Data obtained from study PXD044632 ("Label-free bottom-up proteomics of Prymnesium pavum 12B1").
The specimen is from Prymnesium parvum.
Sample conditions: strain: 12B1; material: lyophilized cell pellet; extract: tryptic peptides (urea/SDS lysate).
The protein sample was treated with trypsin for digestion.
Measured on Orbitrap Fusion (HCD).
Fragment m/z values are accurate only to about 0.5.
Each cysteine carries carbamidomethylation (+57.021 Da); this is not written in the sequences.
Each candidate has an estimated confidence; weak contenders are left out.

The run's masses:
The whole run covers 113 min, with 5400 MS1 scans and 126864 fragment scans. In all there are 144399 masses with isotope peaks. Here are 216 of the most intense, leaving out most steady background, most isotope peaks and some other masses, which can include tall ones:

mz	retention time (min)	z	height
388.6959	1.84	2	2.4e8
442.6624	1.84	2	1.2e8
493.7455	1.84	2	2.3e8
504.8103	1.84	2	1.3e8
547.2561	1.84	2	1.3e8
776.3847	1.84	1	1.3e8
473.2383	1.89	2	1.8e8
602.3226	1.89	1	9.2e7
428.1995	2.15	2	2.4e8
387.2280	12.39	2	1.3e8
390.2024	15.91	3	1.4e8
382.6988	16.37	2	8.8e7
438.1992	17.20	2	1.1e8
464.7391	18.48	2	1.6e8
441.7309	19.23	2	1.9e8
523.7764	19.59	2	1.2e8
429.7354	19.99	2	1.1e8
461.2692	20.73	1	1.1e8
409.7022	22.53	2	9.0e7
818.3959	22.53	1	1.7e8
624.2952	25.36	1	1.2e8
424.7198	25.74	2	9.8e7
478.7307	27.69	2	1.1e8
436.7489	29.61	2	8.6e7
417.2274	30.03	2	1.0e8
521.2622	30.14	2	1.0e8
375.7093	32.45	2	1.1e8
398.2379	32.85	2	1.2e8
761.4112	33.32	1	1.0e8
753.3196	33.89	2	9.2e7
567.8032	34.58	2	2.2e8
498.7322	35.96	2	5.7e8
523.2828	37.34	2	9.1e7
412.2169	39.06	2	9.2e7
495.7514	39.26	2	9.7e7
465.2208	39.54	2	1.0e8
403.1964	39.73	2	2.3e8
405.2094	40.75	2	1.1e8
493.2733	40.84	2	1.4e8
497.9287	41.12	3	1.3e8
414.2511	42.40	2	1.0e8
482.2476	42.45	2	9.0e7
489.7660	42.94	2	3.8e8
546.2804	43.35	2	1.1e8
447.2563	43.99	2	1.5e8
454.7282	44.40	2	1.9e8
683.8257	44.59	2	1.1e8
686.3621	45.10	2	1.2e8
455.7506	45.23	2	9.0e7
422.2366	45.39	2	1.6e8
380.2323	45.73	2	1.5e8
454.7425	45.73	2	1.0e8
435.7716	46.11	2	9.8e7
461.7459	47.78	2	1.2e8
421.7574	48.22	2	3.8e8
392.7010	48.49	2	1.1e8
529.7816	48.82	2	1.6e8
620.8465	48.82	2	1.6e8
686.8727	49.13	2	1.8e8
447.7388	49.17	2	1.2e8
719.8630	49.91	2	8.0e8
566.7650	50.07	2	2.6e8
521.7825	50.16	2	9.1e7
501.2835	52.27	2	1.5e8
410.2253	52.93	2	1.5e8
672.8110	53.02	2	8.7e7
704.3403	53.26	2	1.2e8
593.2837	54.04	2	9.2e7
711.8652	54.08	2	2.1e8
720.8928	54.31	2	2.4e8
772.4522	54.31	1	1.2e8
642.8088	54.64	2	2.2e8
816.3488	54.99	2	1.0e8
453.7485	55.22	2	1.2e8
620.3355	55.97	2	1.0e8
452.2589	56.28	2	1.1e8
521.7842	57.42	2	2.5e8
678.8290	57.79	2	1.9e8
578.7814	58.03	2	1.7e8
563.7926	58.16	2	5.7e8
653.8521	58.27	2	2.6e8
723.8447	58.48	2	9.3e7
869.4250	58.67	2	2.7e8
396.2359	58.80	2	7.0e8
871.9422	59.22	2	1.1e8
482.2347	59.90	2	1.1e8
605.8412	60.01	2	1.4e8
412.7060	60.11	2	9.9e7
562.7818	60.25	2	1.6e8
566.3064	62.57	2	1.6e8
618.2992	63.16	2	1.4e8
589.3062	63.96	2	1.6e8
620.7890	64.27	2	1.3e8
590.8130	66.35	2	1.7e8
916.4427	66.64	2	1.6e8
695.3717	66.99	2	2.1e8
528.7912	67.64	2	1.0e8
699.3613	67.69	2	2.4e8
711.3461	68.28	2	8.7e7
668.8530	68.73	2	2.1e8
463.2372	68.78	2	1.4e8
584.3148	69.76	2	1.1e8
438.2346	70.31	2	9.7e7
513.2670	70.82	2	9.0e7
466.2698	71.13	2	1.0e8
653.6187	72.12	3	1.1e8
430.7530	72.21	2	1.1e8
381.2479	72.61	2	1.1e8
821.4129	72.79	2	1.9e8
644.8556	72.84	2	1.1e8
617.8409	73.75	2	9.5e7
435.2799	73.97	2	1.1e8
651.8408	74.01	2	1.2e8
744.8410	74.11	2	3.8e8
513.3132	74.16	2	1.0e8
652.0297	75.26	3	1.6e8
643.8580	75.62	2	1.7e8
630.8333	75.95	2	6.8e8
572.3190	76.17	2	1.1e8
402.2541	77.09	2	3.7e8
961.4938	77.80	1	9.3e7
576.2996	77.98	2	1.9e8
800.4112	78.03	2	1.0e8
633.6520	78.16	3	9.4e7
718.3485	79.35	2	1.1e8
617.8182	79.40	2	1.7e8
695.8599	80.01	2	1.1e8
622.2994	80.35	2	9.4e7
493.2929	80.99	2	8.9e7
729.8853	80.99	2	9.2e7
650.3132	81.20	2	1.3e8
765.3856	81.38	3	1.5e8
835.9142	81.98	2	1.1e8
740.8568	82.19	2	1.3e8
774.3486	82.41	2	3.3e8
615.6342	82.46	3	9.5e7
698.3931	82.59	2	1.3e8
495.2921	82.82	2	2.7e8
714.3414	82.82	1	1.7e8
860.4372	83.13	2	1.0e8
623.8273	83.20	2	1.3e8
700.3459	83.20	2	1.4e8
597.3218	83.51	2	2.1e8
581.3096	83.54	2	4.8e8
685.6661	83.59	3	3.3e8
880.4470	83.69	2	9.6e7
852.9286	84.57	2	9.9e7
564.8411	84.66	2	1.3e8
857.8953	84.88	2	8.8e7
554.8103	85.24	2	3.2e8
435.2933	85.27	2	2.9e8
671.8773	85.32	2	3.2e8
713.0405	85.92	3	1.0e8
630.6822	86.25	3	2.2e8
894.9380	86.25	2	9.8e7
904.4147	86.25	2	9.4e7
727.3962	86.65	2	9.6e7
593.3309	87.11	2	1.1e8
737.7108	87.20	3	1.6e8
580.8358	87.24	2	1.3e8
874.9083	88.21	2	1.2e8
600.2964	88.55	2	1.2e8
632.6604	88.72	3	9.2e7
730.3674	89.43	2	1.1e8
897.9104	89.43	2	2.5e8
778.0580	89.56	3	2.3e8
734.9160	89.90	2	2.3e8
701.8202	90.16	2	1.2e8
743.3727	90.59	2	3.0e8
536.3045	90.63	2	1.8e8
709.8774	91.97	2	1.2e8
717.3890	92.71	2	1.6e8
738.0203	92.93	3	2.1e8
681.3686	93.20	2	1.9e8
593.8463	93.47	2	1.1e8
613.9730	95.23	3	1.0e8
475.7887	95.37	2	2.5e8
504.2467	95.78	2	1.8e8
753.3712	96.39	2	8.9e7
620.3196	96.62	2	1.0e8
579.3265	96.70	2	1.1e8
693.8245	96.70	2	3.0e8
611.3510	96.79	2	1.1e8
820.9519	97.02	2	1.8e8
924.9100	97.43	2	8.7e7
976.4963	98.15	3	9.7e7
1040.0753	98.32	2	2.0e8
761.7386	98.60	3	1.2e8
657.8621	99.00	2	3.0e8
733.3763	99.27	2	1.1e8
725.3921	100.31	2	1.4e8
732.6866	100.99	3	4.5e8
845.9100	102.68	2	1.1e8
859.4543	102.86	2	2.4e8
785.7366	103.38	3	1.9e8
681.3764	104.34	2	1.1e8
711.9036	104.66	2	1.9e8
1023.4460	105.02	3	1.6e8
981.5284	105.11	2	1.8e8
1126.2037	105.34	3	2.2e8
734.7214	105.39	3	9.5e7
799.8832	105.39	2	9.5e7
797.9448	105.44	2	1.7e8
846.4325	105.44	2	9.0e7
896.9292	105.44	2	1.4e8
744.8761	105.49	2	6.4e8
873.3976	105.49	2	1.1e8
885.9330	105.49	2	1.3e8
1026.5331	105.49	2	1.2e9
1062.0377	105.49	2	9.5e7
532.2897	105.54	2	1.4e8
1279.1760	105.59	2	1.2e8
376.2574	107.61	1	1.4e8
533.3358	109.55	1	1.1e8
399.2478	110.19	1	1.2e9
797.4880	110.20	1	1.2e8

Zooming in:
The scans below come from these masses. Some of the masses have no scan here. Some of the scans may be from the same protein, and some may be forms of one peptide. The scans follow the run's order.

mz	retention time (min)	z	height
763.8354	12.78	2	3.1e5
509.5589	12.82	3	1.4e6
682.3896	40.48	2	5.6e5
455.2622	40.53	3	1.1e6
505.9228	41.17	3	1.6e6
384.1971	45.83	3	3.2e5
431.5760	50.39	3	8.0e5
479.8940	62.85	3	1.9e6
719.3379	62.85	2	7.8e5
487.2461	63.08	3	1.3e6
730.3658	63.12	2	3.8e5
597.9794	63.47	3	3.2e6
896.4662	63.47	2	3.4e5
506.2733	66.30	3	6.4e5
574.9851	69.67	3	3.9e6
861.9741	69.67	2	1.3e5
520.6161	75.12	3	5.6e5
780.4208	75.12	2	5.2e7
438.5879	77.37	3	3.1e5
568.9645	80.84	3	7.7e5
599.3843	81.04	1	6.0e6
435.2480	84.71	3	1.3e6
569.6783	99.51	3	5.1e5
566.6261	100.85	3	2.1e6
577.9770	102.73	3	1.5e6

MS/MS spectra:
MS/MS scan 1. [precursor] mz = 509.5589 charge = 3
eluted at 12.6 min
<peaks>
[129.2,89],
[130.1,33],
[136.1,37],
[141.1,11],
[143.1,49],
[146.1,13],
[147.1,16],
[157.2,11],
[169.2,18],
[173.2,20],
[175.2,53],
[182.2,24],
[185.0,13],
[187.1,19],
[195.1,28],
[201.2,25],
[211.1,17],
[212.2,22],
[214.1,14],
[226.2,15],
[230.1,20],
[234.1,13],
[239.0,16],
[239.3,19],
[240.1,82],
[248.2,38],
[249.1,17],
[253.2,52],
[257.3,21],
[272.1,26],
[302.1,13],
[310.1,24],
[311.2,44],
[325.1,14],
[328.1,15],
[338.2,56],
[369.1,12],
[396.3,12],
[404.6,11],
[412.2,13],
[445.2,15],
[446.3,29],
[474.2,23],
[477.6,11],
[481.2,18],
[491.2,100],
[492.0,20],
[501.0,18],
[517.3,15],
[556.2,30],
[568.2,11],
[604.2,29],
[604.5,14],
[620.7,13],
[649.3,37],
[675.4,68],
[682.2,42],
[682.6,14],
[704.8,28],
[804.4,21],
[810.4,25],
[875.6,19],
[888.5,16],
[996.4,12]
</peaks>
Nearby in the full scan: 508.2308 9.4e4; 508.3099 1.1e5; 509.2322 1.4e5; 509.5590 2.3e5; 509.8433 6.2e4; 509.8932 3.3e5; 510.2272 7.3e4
Candidate: TQGEDGEKNTEYR
Match confidence: high, 99%
Lower-ranked matches: none
From: Coatomer subunit beta (AB1Y20_001999, A0AB34JA88)
Explained peaks:
136.1: immonium Y
157.2: y1-H2O
175.2: y1
212.2: b2-H2O
230.1: b2
338.2: y2
556.2: y9²⁺
568.2: y4
620.7: y10²⁺
649.3: y11²⁺
682.2: y5
810.4: y6
996.4: y8

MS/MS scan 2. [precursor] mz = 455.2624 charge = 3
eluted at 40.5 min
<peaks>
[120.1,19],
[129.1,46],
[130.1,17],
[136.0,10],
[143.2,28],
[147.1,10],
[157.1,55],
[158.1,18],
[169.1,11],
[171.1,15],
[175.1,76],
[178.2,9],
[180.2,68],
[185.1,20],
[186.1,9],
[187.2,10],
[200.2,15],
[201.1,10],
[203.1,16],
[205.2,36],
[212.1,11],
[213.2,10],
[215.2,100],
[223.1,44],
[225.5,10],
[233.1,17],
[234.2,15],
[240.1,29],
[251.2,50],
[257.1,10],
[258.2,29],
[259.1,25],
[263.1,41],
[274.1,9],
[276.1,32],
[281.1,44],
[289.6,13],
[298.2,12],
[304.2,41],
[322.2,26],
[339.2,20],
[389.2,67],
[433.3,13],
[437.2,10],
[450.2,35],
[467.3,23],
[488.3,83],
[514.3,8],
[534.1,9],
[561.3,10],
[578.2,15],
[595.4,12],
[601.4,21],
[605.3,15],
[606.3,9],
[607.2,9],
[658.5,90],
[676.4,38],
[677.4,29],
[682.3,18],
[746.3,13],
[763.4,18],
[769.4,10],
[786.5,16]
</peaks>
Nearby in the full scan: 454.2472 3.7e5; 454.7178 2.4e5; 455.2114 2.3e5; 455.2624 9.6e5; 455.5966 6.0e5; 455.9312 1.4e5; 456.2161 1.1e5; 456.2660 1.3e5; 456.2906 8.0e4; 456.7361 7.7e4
Candidate: HIAQQQGLVITR
Match confidence: high, 99%
Lower-ranked matches: none
From: peptidylprolyl isomerase (AB1Y20_015325, A0AB34K159)
Explained peaks:
157.1: y1-H2O
175.1: y1
223.1: a2
233.1: b2-H2O
251.2: b2
258.2: y2-H2O
276.1: y2
289.6: b5²⁺
304.2: b3-H2O
322.2: b3
389.2: y3
450.2: b4
488.3: y4
561.3: b5-NH3
578.2: b5
595.4: b11²⁺
601.4: y5
658.5: y6
763.4: b7
786.5: y7

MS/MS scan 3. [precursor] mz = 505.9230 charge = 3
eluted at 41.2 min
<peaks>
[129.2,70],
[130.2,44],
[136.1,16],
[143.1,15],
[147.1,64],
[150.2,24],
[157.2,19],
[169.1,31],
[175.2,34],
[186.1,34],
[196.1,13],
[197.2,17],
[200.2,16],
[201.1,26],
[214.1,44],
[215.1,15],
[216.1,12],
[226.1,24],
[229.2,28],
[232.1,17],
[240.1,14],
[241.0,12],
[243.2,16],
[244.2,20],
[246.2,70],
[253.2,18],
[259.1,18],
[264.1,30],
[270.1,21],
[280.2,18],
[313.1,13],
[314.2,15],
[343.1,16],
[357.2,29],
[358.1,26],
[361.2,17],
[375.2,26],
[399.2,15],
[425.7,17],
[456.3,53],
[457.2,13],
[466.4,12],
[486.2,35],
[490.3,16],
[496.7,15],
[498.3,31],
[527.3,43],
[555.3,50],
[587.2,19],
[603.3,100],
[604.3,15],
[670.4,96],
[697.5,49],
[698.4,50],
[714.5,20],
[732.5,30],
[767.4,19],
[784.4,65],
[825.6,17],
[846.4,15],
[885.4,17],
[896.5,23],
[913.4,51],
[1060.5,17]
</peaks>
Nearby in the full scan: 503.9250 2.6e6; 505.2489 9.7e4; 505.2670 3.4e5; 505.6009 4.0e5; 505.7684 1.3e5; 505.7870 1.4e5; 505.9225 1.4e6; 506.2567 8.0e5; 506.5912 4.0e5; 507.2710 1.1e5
Candidate: LREGVDNEVEEVK
Match confidence: high, 99%
Lower-ranked matches: none
From: peptidylprolyl isomerase (AB1Y20_015325, A0AB34K159)
Explained peaks:
129.2: y1-H2O
147.1: y1
200.2: b3²⁺
246.2: y2
270.1: b2
357.2: y3-H2O
375.2: y3
399.2: b3
456.3: b4
555.3: b5
603.3: y5
604.3: y5 13C
670.4: b6
732.5: y6
784.4: b7
846.4: y7
913.4: b8
1060.5: y9

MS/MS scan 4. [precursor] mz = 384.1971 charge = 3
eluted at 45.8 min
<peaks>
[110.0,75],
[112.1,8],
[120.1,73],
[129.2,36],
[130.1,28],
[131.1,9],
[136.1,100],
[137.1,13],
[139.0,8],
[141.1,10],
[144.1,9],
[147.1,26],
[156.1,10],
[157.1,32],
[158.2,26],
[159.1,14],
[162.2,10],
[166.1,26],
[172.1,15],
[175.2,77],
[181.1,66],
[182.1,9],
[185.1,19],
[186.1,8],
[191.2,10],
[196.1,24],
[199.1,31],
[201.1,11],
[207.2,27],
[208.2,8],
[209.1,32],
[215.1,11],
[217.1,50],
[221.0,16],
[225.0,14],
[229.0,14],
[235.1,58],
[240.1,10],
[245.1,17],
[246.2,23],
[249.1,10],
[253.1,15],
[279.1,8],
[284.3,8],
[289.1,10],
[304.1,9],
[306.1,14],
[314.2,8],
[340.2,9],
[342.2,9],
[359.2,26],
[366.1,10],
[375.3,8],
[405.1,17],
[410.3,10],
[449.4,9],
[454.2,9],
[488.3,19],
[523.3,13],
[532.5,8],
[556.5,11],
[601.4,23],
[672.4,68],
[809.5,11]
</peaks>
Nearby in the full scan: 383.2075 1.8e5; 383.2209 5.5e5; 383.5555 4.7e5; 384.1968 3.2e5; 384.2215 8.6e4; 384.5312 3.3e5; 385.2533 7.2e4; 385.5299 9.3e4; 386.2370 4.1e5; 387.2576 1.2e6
Candidate: DEPHALEIAR
Match confidence: high, 99%
Lower-ranked matches: none
From: methylcrotonoyl-CoA carboxylase (AB1Y20_015338, A0AB34JWH3)
Explained peaks:
110.0: immonium H
157.1: y1-H2O
175.2: y1
217.1: a2
240.1: b4²⁺
245.1: b2
246.2: y2
314.2: a3
342.2: b3
359.2: y3
454.2: y8²⁺
488.3: y4
601.4: y5
672.4: y6
809.5: y7

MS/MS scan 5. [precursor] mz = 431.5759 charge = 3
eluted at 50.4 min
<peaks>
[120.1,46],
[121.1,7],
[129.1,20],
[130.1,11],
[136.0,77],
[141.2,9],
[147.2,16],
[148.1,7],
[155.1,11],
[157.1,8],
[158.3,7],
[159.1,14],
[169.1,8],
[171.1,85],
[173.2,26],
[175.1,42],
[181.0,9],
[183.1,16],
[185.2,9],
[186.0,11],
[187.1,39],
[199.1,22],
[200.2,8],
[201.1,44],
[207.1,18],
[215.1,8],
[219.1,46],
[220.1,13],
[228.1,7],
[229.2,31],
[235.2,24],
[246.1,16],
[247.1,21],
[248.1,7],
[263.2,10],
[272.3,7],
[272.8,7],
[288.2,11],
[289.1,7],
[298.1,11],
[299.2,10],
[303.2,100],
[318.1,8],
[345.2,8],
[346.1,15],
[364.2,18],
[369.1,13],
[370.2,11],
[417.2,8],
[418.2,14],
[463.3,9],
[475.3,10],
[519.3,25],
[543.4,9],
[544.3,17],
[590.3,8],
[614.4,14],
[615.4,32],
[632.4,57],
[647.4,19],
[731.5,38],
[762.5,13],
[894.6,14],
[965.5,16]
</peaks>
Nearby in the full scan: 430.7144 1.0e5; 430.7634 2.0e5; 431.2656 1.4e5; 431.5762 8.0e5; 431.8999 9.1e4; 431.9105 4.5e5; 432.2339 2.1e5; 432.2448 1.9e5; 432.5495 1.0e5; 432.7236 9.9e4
Candidate: VVEAYVLTDKR
Match confidence: high, 99%
Lower-ranked matches: none
From: Major vault protein (AB1Y20_012266, A0AB34IRM6)
Explained peaks:
136.0: immonium Y
157.1: y1-H2O
171.1: a2
175.1: y1
199.1: b2
272.8: b5-H2O²⁺
303.2: y2
418.2: y3
519.3: y4
614.4: y5-H2O
632.4: y5
731.5: y6
894.6: y7
965.5: y8

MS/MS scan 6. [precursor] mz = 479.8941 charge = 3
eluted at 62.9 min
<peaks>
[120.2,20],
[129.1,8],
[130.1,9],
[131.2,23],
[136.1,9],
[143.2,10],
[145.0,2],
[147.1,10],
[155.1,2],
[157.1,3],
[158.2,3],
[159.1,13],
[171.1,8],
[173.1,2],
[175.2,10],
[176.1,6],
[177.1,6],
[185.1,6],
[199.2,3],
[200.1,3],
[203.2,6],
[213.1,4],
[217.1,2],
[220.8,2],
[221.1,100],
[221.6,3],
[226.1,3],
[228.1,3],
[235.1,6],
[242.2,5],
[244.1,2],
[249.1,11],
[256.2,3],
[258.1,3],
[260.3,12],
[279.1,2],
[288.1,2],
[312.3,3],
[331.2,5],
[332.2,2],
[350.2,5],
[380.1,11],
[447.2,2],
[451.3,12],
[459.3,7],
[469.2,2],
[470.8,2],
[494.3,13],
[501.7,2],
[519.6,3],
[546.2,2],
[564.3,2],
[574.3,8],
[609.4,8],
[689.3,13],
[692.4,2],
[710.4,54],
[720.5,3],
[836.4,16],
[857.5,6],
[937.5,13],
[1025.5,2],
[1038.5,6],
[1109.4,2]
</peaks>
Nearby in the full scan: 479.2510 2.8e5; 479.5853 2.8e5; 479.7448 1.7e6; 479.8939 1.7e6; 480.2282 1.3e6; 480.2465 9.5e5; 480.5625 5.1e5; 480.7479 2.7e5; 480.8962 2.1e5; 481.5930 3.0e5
Candidate: SAVAATTFDDFHR
Match confidence: high, 99%
Lower-ranked matches: none
From: Major vault protein (AB1Y20_012266, A0AB34IRM6)
Explained peaks:
120.2: immonium F
131.2: a2
159.1: b2
175.2: y1
242.2: b6-H2O²⁺
258.1: b3
312.3: y2
451.3: y12³⁺
459.3: y3
469.2: y7²⁺
574.3: y4
689.3: y5
836.4: y6
937.5: y7
1038.5: y8
1109.4: y9

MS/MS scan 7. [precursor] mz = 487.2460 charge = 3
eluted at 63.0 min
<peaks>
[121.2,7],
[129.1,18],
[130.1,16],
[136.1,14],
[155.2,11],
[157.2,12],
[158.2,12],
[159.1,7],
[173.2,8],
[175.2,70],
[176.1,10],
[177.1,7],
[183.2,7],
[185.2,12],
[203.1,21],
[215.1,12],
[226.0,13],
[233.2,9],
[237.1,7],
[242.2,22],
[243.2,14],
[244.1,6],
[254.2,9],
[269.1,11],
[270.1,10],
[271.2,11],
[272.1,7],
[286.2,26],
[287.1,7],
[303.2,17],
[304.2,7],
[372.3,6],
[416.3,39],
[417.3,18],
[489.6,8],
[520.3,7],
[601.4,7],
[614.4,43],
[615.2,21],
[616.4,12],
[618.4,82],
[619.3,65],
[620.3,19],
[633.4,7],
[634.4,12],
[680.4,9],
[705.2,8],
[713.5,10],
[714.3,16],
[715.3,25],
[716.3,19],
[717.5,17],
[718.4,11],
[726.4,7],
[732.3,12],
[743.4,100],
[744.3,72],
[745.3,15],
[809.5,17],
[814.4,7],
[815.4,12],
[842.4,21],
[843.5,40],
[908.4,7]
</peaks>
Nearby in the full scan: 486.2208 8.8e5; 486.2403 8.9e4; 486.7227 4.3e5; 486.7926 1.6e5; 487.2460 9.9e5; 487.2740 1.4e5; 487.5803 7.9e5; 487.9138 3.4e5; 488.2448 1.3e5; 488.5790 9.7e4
Candidate: NRVDEEVMALQR
Match confidence: high, 99%
Lower-ranked matches: none
From: peptidylprolyl isomerase (AB1Y20_015325, A0AB34K159)
Explained peaks:
136.1: b2²⁺
157.2: y1-H2O
175.2: y1
271.2: b2
286.2: y2-NH3
303.2: y2
372.3: b6²⁺
416.3: y3
601.4: y5-NH3
614.4: b5
615.2: b5 13C
618.4: y5
634.4: b11-H2O²⁺
726.4: b6-NH3
743.4: b6
842.4: b7

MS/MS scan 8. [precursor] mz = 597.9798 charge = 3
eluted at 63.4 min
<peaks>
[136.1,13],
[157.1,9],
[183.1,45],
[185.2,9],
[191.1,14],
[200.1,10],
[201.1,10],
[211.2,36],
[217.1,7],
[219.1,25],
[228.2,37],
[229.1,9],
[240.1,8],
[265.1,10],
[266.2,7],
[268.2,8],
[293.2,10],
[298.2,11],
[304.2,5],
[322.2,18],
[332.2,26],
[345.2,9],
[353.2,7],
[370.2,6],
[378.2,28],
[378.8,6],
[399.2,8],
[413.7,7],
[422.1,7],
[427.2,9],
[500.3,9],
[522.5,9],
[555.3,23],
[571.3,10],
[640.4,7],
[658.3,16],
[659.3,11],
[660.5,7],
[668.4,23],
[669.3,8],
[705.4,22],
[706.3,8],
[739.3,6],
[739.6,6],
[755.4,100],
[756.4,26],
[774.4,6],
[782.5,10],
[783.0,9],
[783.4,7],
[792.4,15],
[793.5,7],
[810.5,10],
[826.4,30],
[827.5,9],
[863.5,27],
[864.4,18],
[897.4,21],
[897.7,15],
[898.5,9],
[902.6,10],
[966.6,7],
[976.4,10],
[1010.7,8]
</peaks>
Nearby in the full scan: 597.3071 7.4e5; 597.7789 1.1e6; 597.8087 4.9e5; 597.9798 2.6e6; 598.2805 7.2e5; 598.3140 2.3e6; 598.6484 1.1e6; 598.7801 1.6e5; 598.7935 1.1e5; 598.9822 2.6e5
Candidate: LNPLSEQLAAPSATHSR
Match confidence: high, 99%
Lower-ranked matches: none
From: Probable threonine--tRNA ligase, cytoplasmic (AB1Y20_004623, A0AB34IZL9)
Explained peaks:
157.1: y1-H2O
200.1: a2 or y3²⁺
211.2: b2-NH3
228.2: b2
378.2: y7²⁺
399.2: y3
413.7: y8²⁺
500.3: y4
522.5: y15³⁺
571.3: y5
640.4: y6-H2O
658.3: y6
755.4: y7
756.4: y7 13C
782.5: b7
783.0: y15²⁺
826.4: y8
827.5: y8 13C
897.4: y9
966.6: b9
1010.7: y10

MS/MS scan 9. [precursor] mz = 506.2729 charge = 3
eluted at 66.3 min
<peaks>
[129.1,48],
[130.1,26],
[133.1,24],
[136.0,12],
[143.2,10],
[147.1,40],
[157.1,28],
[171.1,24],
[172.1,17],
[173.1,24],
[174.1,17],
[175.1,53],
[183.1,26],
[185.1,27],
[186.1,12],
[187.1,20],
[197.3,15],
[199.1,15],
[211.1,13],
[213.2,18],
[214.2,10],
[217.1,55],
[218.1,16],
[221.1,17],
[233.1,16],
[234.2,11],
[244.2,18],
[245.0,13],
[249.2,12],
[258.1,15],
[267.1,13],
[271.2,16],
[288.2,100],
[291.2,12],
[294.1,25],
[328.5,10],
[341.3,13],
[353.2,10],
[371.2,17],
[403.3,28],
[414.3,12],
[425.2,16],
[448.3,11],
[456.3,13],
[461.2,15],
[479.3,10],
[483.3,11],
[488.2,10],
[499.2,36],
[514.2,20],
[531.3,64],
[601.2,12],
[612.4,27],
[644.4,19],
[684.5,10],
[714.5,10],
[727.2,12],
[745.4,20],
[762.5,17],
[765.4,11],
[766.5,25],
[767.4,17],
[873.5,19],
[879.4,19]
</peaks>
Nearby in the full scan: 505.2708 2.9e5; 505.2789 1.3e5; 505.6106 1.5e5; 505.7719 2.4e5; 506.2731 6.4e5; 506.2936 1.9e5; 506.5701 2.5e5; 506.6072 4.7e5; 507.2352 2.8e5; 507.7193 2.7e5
Candidate: KLEQLCTIQDIR
Match confidence: high, 99%
Lower-ranked matches: none
From: Coatomer subunit alpha (AB1Y20_023311, A0AB34JGL1)
Explained peaks:
157.1: y1-H2O
175.1: y1
271.2: y2-NH3
288.2: y2
371.2: b3
403.3: y3
499.2: b4
531.3: y4
612.4: b5
644.4: y5
745.4: y6
873.5: b7

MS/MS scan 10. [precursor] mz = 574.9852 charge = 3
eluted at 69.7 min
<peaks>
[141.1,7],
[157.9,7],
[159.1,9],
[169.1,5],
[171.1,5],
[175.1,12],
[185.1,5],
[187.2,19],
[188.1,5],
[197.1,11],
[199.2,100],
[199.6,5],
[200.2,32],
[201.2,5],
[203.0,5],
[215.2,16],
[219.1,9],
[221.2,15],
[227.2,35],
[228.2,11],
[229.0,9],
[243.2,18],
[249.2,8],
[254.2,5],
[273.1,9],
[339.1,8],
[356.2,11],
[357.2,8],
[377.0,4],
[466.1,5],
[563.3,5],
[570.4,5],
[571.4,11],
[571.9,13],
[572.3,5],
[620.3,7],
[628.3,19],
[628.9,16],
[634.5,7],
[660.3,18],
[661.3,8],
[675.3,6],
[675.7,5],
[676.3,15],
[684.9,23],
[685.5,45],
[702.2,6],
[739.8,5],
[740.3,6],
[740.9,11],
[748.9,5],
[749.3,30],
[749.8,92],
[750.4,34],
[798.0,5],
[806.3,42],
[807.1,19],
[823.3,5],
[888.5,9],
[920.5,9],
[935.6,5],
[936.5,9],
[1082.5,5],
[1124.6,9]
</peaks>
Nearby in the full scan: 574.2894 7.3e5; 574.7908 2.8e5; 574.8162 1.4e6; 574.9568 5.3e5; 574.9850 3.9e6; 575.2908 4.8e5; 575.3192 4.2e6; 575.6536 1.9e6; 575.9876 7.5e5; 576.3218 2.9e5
Candidate: LLELNPRPDISTQAR
Match confidence: high, 99%
Lower-ranked matches: none
From: Coatomer subunit alpha (AB1Y20_023311, A0AB34JGL1)
Explained peaks:
175.1: y1
199.2: a2
227.2: b2
356.2: b3
628.3: y11²⁺
684.9: y12²⁺
749.3: y13²⁺

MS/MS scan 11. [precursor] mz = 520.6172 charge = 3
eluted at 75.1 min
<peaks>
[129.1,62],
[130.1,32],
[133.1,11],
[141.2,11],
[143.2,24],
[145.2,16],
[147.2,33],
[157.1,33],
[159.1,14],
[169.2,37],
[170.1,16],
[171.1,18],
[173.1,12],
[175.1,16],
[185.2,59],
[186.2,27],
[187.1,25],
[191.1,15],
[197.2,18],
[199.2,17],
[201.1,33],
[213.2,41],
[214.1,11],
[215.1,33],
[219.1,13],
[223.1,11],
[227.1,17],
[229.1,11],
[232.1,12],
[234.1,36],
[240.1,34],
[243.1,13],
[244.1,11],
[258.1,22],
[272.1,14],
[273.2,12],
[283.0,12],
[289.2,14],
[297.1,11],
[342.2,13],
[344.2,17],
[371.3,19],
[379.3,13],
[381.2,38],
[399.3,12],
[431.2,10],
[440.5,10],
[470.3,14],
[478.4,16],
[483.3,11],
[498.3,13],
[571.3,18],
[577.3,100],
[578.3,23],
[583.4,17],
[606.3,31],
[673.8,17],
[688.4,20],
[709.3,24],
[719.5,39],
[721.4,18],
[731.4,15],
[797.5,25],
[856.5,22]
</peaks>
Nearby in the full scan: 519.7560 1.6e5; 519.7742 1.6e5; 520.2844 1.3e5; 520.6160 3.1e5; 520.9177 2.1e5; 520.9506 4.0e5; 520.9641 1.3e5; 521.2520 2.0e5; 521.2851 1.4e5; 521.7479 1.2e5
Candidate: VLEQLSGQQPVFSK
Match confidence: high, 99%
Lower-ranked matches: none
From: 50S ribosomal protein L5, chloroplastic (AB1Y20_003633, A0AB34J736)
Explained peaks:
129.1: y1-H2O
147.2: y1
185.2: a2
191.1: y3²⁺
213.2: b2
234.1: y2
289.2: y5²⁺
342.2: b3
381.2: y3
470.3: b4
577.3: y5
578.3: y5 13C
583.4: b5
688.4: y6-NH3

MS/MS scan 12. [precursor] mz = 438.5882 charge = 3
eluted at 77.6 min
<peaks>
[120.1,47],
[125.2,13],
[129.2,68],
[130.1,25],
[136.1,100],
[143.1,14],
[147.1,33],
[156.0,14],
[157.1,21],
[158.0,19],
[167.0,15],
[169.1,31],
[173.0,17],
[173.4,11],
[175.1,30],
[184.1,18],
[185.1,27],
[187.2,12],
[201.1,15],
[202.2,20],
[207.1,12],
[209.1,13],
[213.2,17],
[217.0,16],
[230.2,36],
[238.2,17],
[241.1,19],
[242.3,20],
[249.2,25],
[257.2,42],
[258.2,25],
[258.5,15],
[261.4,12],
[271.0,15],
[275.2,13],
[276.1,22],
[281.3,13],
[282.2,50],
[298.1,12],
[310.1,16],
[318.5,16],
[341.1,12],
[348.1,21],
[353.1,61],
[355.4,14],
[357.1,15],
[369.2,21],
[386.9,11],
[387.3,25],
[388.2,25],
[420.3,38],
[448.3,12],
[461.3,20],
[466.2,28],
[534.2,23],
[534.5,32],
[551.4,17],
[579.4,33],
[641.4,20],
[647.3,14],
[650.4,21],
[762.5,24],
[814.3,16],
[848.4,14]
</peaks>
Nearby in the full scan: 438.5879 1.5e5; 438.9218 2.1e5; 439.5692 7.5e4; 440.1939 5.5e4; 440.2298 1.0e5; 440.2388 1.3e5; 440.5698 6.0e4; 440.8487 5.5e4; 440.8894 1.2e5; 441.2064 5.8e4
Candidate: LSGHAIIAYLQK
Match confidence: high, 99%
Lower-ranked matches: none
From: Coatomer subunit alpha (AB1Y20_023311, A0AB34JGL1)
Explained peaks:
129.2: y1-H2O
136.1: immonium Y
147.1: y1
201.1: b2
230.2: a3
257.2: y2-H2O
275.2: y2
281.3: b6-H2O²⁺
353.1: y9³⁺
388.2: y3
466.2: b5
551.4: y4
579.4: b6

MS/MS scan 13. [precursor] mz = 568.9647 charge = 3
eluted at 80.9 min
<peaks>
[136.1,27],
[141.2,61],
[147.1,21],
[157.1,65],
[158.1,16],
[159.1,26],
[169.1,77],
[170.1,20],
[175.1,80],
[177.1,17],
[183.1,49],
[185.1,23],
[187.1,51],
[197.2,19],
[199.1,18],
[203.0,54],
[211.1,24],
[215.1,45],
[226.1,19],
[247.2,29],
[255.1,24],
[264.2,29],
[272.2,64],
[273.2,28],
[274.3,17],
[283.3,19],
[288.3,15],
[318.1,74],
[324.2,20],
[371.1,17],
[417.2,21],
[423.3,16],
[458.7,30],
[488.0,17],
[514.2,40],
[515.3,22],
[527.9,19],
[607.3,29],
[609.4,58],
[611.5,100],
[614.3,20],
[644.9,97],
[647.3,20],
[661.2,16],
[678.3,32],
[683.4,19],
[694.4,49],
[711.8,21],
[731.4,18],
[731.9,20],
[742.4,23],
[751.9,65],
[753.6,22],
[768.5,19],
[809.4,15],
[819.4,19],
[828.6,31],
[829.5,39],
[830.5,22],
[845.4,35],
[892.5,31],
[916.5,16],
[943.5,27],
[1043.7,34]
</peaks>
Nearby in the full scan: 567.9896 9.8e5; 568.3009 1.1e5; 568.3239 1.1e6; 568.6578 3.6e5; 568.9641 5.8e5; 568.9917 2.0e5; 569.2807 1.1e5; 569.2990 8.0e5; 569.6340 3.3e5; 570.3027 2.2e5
Candidate: SDDVAYATRDPLLLR
Match confidence: high, 99%
Lower-ranked matches: none
From: Uroporphyrinogen decarboxylase (AB1Y20_009856, A0AB34K2Q5)
Explained peaks:
136.1: immonium Y
157.1: y1-H2O
175.1: y1
185.1: b2-H2O
203.0: b2
288.3: y2
318.1: b3
417.2: b4
527.9: y9²⁺
609.4: y10²⁺
611.5: y5
644.9: y11²⁺
694.4: y12²⁺
751.9: y13²⁺
809.4: y14²⁺

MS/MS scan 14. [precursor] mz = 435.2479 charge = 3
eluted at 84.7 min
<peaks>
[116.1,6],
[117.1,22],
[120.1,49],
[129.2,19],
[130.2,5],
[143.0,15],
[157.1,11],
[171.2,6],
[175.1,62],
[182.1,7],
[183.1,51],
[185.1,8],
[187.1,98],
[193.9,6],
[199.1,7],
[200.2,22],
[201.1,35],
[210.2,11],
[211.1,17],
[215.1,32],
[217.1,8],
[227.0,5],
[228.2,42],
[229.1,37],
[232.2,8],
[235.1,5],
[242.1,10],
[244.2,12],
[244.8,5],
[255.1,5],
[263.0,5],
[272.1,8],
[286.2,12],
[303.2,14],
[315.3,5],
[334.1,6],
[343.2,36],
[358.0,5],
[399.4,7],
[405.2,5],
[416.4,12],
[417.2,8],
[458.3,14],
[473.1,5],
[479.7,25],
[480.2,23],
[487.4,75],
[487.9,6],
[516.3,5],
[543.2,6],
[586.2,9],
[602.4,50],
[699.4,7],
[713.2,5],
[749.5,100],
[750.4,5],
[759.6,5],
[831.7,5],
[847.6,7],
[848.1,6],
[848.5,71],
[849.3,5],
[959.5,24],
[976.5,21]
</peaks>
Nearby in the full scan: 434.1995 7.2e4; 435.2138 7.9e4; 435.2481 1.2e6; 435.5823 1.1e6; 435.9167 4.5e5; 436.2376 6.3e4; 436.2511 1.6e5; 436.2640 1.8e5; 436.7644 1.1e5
Candidate: IDVQVFDALKR
Match confidence: high, 99%
Lower-ranked matches: none
From: Probable threonine--tRNA ligase, cytoplasmic (AB1Y20_004623, A0AB34IZL9)
Explained peaks:
120.1: immonium F
157.1: y1-H2O
175.1: y1
201.1: a2
211.1: b2-H2O
244.2: y4²⁺
286.2: y2-NH3
303.2: y2
399.4: y3-NH3
416.4: y3
479.7: y8-H2O²⁺
487.4: y4
602.4: y5
749.5: y6
750.4: y6 13C
848.5: y7
959.5: y8-NH3
976.5: y8

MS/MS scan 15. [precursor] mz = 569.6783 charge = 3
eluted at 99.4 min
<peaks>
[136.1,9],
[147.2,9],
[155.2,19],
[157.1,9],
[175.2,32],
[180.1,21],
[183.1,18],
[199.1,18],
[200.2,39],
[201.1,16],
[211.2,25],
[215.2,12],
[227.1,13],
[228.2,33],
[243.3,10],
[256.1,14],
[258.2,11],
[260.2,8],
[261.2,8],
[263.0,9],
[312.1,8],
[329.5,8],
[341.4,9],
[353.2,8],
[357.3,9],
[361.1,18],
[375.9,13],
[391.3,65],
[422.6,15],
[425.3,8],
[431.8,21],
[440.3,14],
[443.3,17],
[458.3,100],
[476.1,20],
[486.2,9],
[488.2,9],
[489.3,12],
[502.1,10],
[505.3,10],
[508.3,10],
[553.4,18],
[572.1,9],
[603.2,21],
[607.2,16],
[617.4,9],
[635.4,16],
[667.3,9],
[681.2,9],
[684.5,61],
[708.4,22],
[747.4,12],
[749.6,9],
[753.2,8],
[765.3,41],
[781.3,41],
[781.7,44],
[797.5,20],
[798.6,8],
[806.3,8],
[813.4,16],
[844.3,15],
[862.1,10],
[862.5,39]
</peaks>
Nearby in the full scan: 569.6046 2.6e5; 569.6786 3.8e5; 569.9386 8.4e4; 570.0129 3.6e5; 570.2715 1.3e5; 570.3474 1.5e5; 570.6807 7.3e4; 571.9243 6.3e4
Candidate: LKEAEILEPLIPTIK
Match confidence: high, 99%
Lower-ranked matches: none
From: Coatomer subunit beta (AB1Y20_001999, A0AB34JA88)
Explained peaks:
147.2: y1
260.2: y2
353.2: b3-H2O
361.1: y3
391.3: y7²⁺
425.3: b4-NH3
440.3: y4-H2O
458.3: y4
553.4: y5-H2O or b5-H2O
667.3: b6-NH3 or y6-NH3
684.5: y6
781.3: b14²⁺ or y7
797.5: b7 or y14²⁺

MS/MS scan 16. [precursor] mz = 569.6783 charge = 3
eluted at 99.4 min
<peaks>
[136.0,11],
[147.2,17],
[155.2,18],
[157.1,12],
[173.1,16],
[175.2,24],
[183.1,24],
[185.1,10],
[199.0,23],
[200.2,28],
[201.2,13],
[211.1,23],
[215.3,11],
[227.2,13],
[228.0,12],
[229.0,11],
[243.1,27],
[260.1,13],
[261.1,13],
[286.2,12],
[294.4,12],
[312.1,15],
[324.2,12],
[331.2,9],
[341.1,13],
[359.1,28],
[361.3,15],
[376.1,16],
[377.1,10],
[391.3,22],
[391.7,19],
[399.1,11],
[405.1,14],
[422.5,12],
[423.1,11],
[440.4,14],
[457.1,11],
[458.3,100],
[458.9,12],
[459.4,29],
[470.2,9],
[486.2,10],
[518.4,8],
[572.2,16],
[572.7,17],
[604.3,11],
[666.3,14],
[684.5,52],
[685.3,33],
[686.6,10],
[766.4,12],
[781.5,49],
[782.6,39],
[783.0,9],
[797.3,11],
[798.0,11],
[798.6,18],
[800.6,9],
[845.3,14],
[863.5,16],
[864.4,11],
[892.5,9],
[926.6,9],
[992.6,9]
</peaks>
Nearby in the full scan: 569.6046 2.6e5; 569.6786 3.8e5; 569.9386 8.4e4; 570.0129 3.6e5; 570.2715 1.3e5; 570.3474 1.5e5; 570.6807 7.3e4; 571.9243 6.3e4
Same precursor as scan 15 and at about the same time. Recurring here: that scan's y1, y2, y3, y4, y6 and y7²⁺.
Candidate: LKEAEILEPLIPTIK
Match confidence: high, 99%
Lower-ranked matches: none
From: Coatomer subunit beta (AB1Y20_001999, A0AB34JA88)
Explained peaks:
147.2: y1
260.1: y2
286.2: b5²⁺ or y5²⁺
361.3: y3
391.3: y7²⁺
458.3: y4
684.5: y6
781.5: y7
926.6: b8

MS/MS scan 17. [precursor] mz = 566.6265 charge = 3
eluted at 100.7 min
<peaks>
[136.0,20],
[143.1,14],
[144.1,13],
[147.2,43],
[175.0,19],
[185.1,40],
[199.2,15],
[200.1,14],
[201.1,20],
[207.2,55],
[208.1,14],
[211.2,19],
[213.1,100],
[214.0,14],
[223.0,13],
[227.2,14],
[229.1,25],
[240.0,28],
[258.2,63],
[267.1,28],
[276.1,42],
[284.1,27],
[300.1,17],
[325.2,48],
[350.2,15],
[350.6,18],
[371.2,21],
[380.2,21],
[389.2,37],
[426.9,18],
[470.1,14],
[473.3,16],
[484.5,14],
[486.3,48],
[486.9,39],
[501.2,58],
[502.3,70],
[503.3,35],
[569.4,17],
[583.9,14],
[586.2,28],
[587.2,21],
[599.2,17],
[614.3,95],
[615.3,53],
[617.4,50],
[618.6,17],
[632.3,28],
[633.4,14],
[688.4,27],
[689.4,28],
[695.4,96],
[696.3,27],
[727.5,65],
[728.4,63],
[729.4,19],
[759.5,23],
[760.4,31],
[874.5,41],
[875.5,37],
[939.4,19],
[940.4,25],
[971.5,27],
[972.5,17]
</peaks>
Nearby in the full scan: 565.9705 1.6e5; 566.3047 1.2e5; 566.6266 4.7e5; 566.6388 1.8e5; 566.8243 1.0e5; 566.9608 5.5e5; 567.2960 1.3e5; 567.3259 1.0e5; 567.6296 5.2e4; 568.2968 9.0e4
Candidate: SFEHLLPDAADLIEK
Match confidence: high, 99%
Lower-ranked matches: none
From: Coatomer subunit beta (AB1Y20_001999, A0AB34JA88)
Explained peaks:
147.2: y1
207.2: a2
276.1: y2
371.2: y3-H2O or y7-H2O²⁺
380.2: y7²⁺
389.2: y3
486.3: y9²⁺
501.2: b4
502.3: y4
614.3: b5
617.4: y5
618.6: y5 13C
688.4: y6
727.5: b6
759.5: y7
874.5: y8
939.4: b8
971.5: y9
972.5: y9 13C

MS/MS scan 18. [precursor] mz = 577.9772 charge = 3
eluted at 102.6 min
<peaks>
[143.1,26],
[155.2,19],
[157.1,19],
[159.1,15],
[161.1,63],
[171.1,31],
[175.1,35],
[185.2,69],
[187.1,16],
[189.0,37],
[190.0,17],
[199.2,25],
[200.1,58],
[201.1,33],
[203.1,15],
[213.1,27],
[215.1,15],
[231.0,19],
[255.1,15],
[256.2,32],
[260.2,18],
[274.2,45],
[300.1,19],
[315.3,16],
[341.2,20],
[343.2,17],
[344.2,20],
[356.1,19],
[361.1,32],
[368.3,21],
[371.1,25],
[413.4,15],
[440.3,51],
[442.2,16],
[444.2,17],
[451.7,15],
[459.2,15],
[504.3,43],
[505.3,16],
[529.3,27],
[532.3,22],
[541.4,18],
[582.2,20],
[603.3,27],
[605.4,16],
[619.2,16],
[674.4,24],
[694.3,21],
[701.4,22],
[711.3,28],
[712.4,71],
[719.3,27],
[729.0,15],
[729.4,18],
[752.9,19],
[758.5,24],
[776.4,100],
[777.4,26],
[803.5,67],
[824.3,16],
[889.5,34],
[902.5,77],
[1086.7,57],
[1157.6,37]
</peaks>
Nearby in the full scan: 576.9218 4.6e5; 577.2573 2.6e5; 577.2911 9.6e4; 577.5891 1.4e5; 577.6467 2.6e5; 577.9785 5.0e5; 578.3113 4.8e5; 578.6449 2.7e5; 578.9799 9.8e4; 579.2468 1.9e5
Candidate: TSSDALAALVEAAATGKR
Match confidence: high, 99%
Lower-ranked matches: none
From: CBS domain-containing protein (AB1Y20_017020, A0AB34IC73)
Explained peaks:
157.1: y1-H2O
161.1: a2
171.1: b2-H2O
175.1: y1
189.0: b2
343.2: y3-NH3
444.2: b5-H2O or y4-NH3
451.7: y9²⁺
532.3: y5
603.3: y6
674.4: y7
729.4: y15²⁺
803.5: y8
902.5: y9
1086.7: y11
1157.6: y12

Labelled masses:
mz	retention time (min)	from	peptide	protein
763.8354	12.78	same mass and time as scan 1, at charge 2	TQGEDGEKNTEYR	Coatomer subunit beta (A0AB34JA88)
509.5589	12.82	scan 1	TQGEDGEKNTEYR	Coatomer subunit beta (A0AB34JA88)
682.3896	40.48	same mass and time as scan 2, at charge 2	HIAQQQGLVITR	peptidylprolyl isomerase (A0AB34K159)
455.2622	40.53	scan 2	HIAQQQGLVITR	peptidylprolyl isomerase (A0AB34K159)
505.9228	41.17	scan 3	LREGVDNEVEEVK	peptidylprolyl isomerase (A0AB34K159)
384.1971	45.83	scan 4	DEPHALEIAR	methylcrotonoyl-CoA carboxylase (A0AB34JWH3)
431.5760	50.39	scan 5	VVEAYVLTDKR	Major vault protein (A0AB34IRM6)
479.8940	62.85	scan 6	SAVAATTFDDFHR	Major vault protein (A0AB34IRM6)
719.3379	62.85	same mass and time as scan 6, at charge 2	SAVAATTFDDFHR	Major vault protein (A0AB34IRM6)
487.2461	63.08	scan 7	NRVDEEVMALQR	peptidylprolyl isomerase (A0AB34K159)
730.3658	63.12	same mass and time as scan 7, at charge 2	NRVDEEVMALQR	peptidylprolyl isomerase (A0AB34K159)
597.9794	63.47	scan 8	LNPLSEQLAAPSATHSR	Probable threonine--tRNA ligase, cytoplasmic (A0AB34IZL9)
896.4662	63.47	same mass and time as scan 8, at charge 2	LNPLSEQLAAPSATHSR	Probable threonine--tRNA ligase, cytoplasmic (A0AB34IZL9)
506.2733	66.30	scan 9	KLEQLCTIQDIR	Coatomer subunit alpha (A0AB34JGL1)
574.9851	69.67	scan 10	LLELNPRPDISTQAR	Coatomer subunit alpha (A0AB34JGL1)
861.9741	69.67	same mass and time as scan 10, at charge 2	LLELNPRPDISTQAR	Coatomer subunit alpha (A0AB34JGL1)
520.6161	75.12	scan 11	VLEQLSGQQPVFSK	50S ribosomal protein L5, chloroplastic (A0AB34J736)
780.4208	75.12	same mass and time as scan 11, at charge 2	VLEQLSGQQPVFSK	50S ribosomal protein L5, chloroplastic (A0AB34J736)
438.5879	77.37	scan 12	LSGHAIIAYLQK	Coatomer subunit alpha (A0AB34JGL1)
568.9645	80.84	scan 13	SDDVAYATRDPLLLR	Uroporphyrinogen decarboxylase (A0AB34K2Q5)
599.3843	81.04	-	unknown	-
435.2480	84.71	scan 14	IDVQVFDALKR	Probable threonine--tRNA ligase, cytoplasmic (A0AB34IZL9)
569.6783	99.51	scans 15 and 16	LKEAEILEPLIPTIK	Coatomer subunit beta (A0AB34JA88)
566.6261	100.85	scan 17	SFEHLLPDAADLIEK	Coatomer subunit beta (A0AB34JA88)
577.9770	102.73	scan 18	TSSDALAALVEAAATGKR	CBS domain-containing protein (A0AB34IC73)

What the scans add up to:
- Scans 1, 15, 16 and 17: 3 peptides of Coatomer subunit beta (AB1Y20_001999, A0AB34JA88). These scans cover residues 125-139, 163-177 and 363-375 of its 942 residues.
- Scans 2, 3 and 7: 3 peptides of peptidylprolyl isomerase (AB1Y20_015325, A0AB34K159). These scans cover residues 337-349 and 433-456 of its 590 residues.
- Scans 5 and 6: 2 peptides of Major vault protein (AB1Y20_012266, A0AB34IRM6). These scans cover residues 255-265 and 594-606 of its 864 residues.
- Scans 8 and 14: 2 peptides of Probable threonine--tRNA ligase, cytoplasmic (AB1Y20_004623, A0AB34IZL9). These scans cover residues 18-34 and 586-596 of its 762 residues.
- Scans 9, 10 and 12: 3 peptides of Coatomer subunit alpha (AB1Y20_023311, A0AB34JGL1). These scans cover residues 574-585, 676-687 and 1168-1182 of its 1264 residues.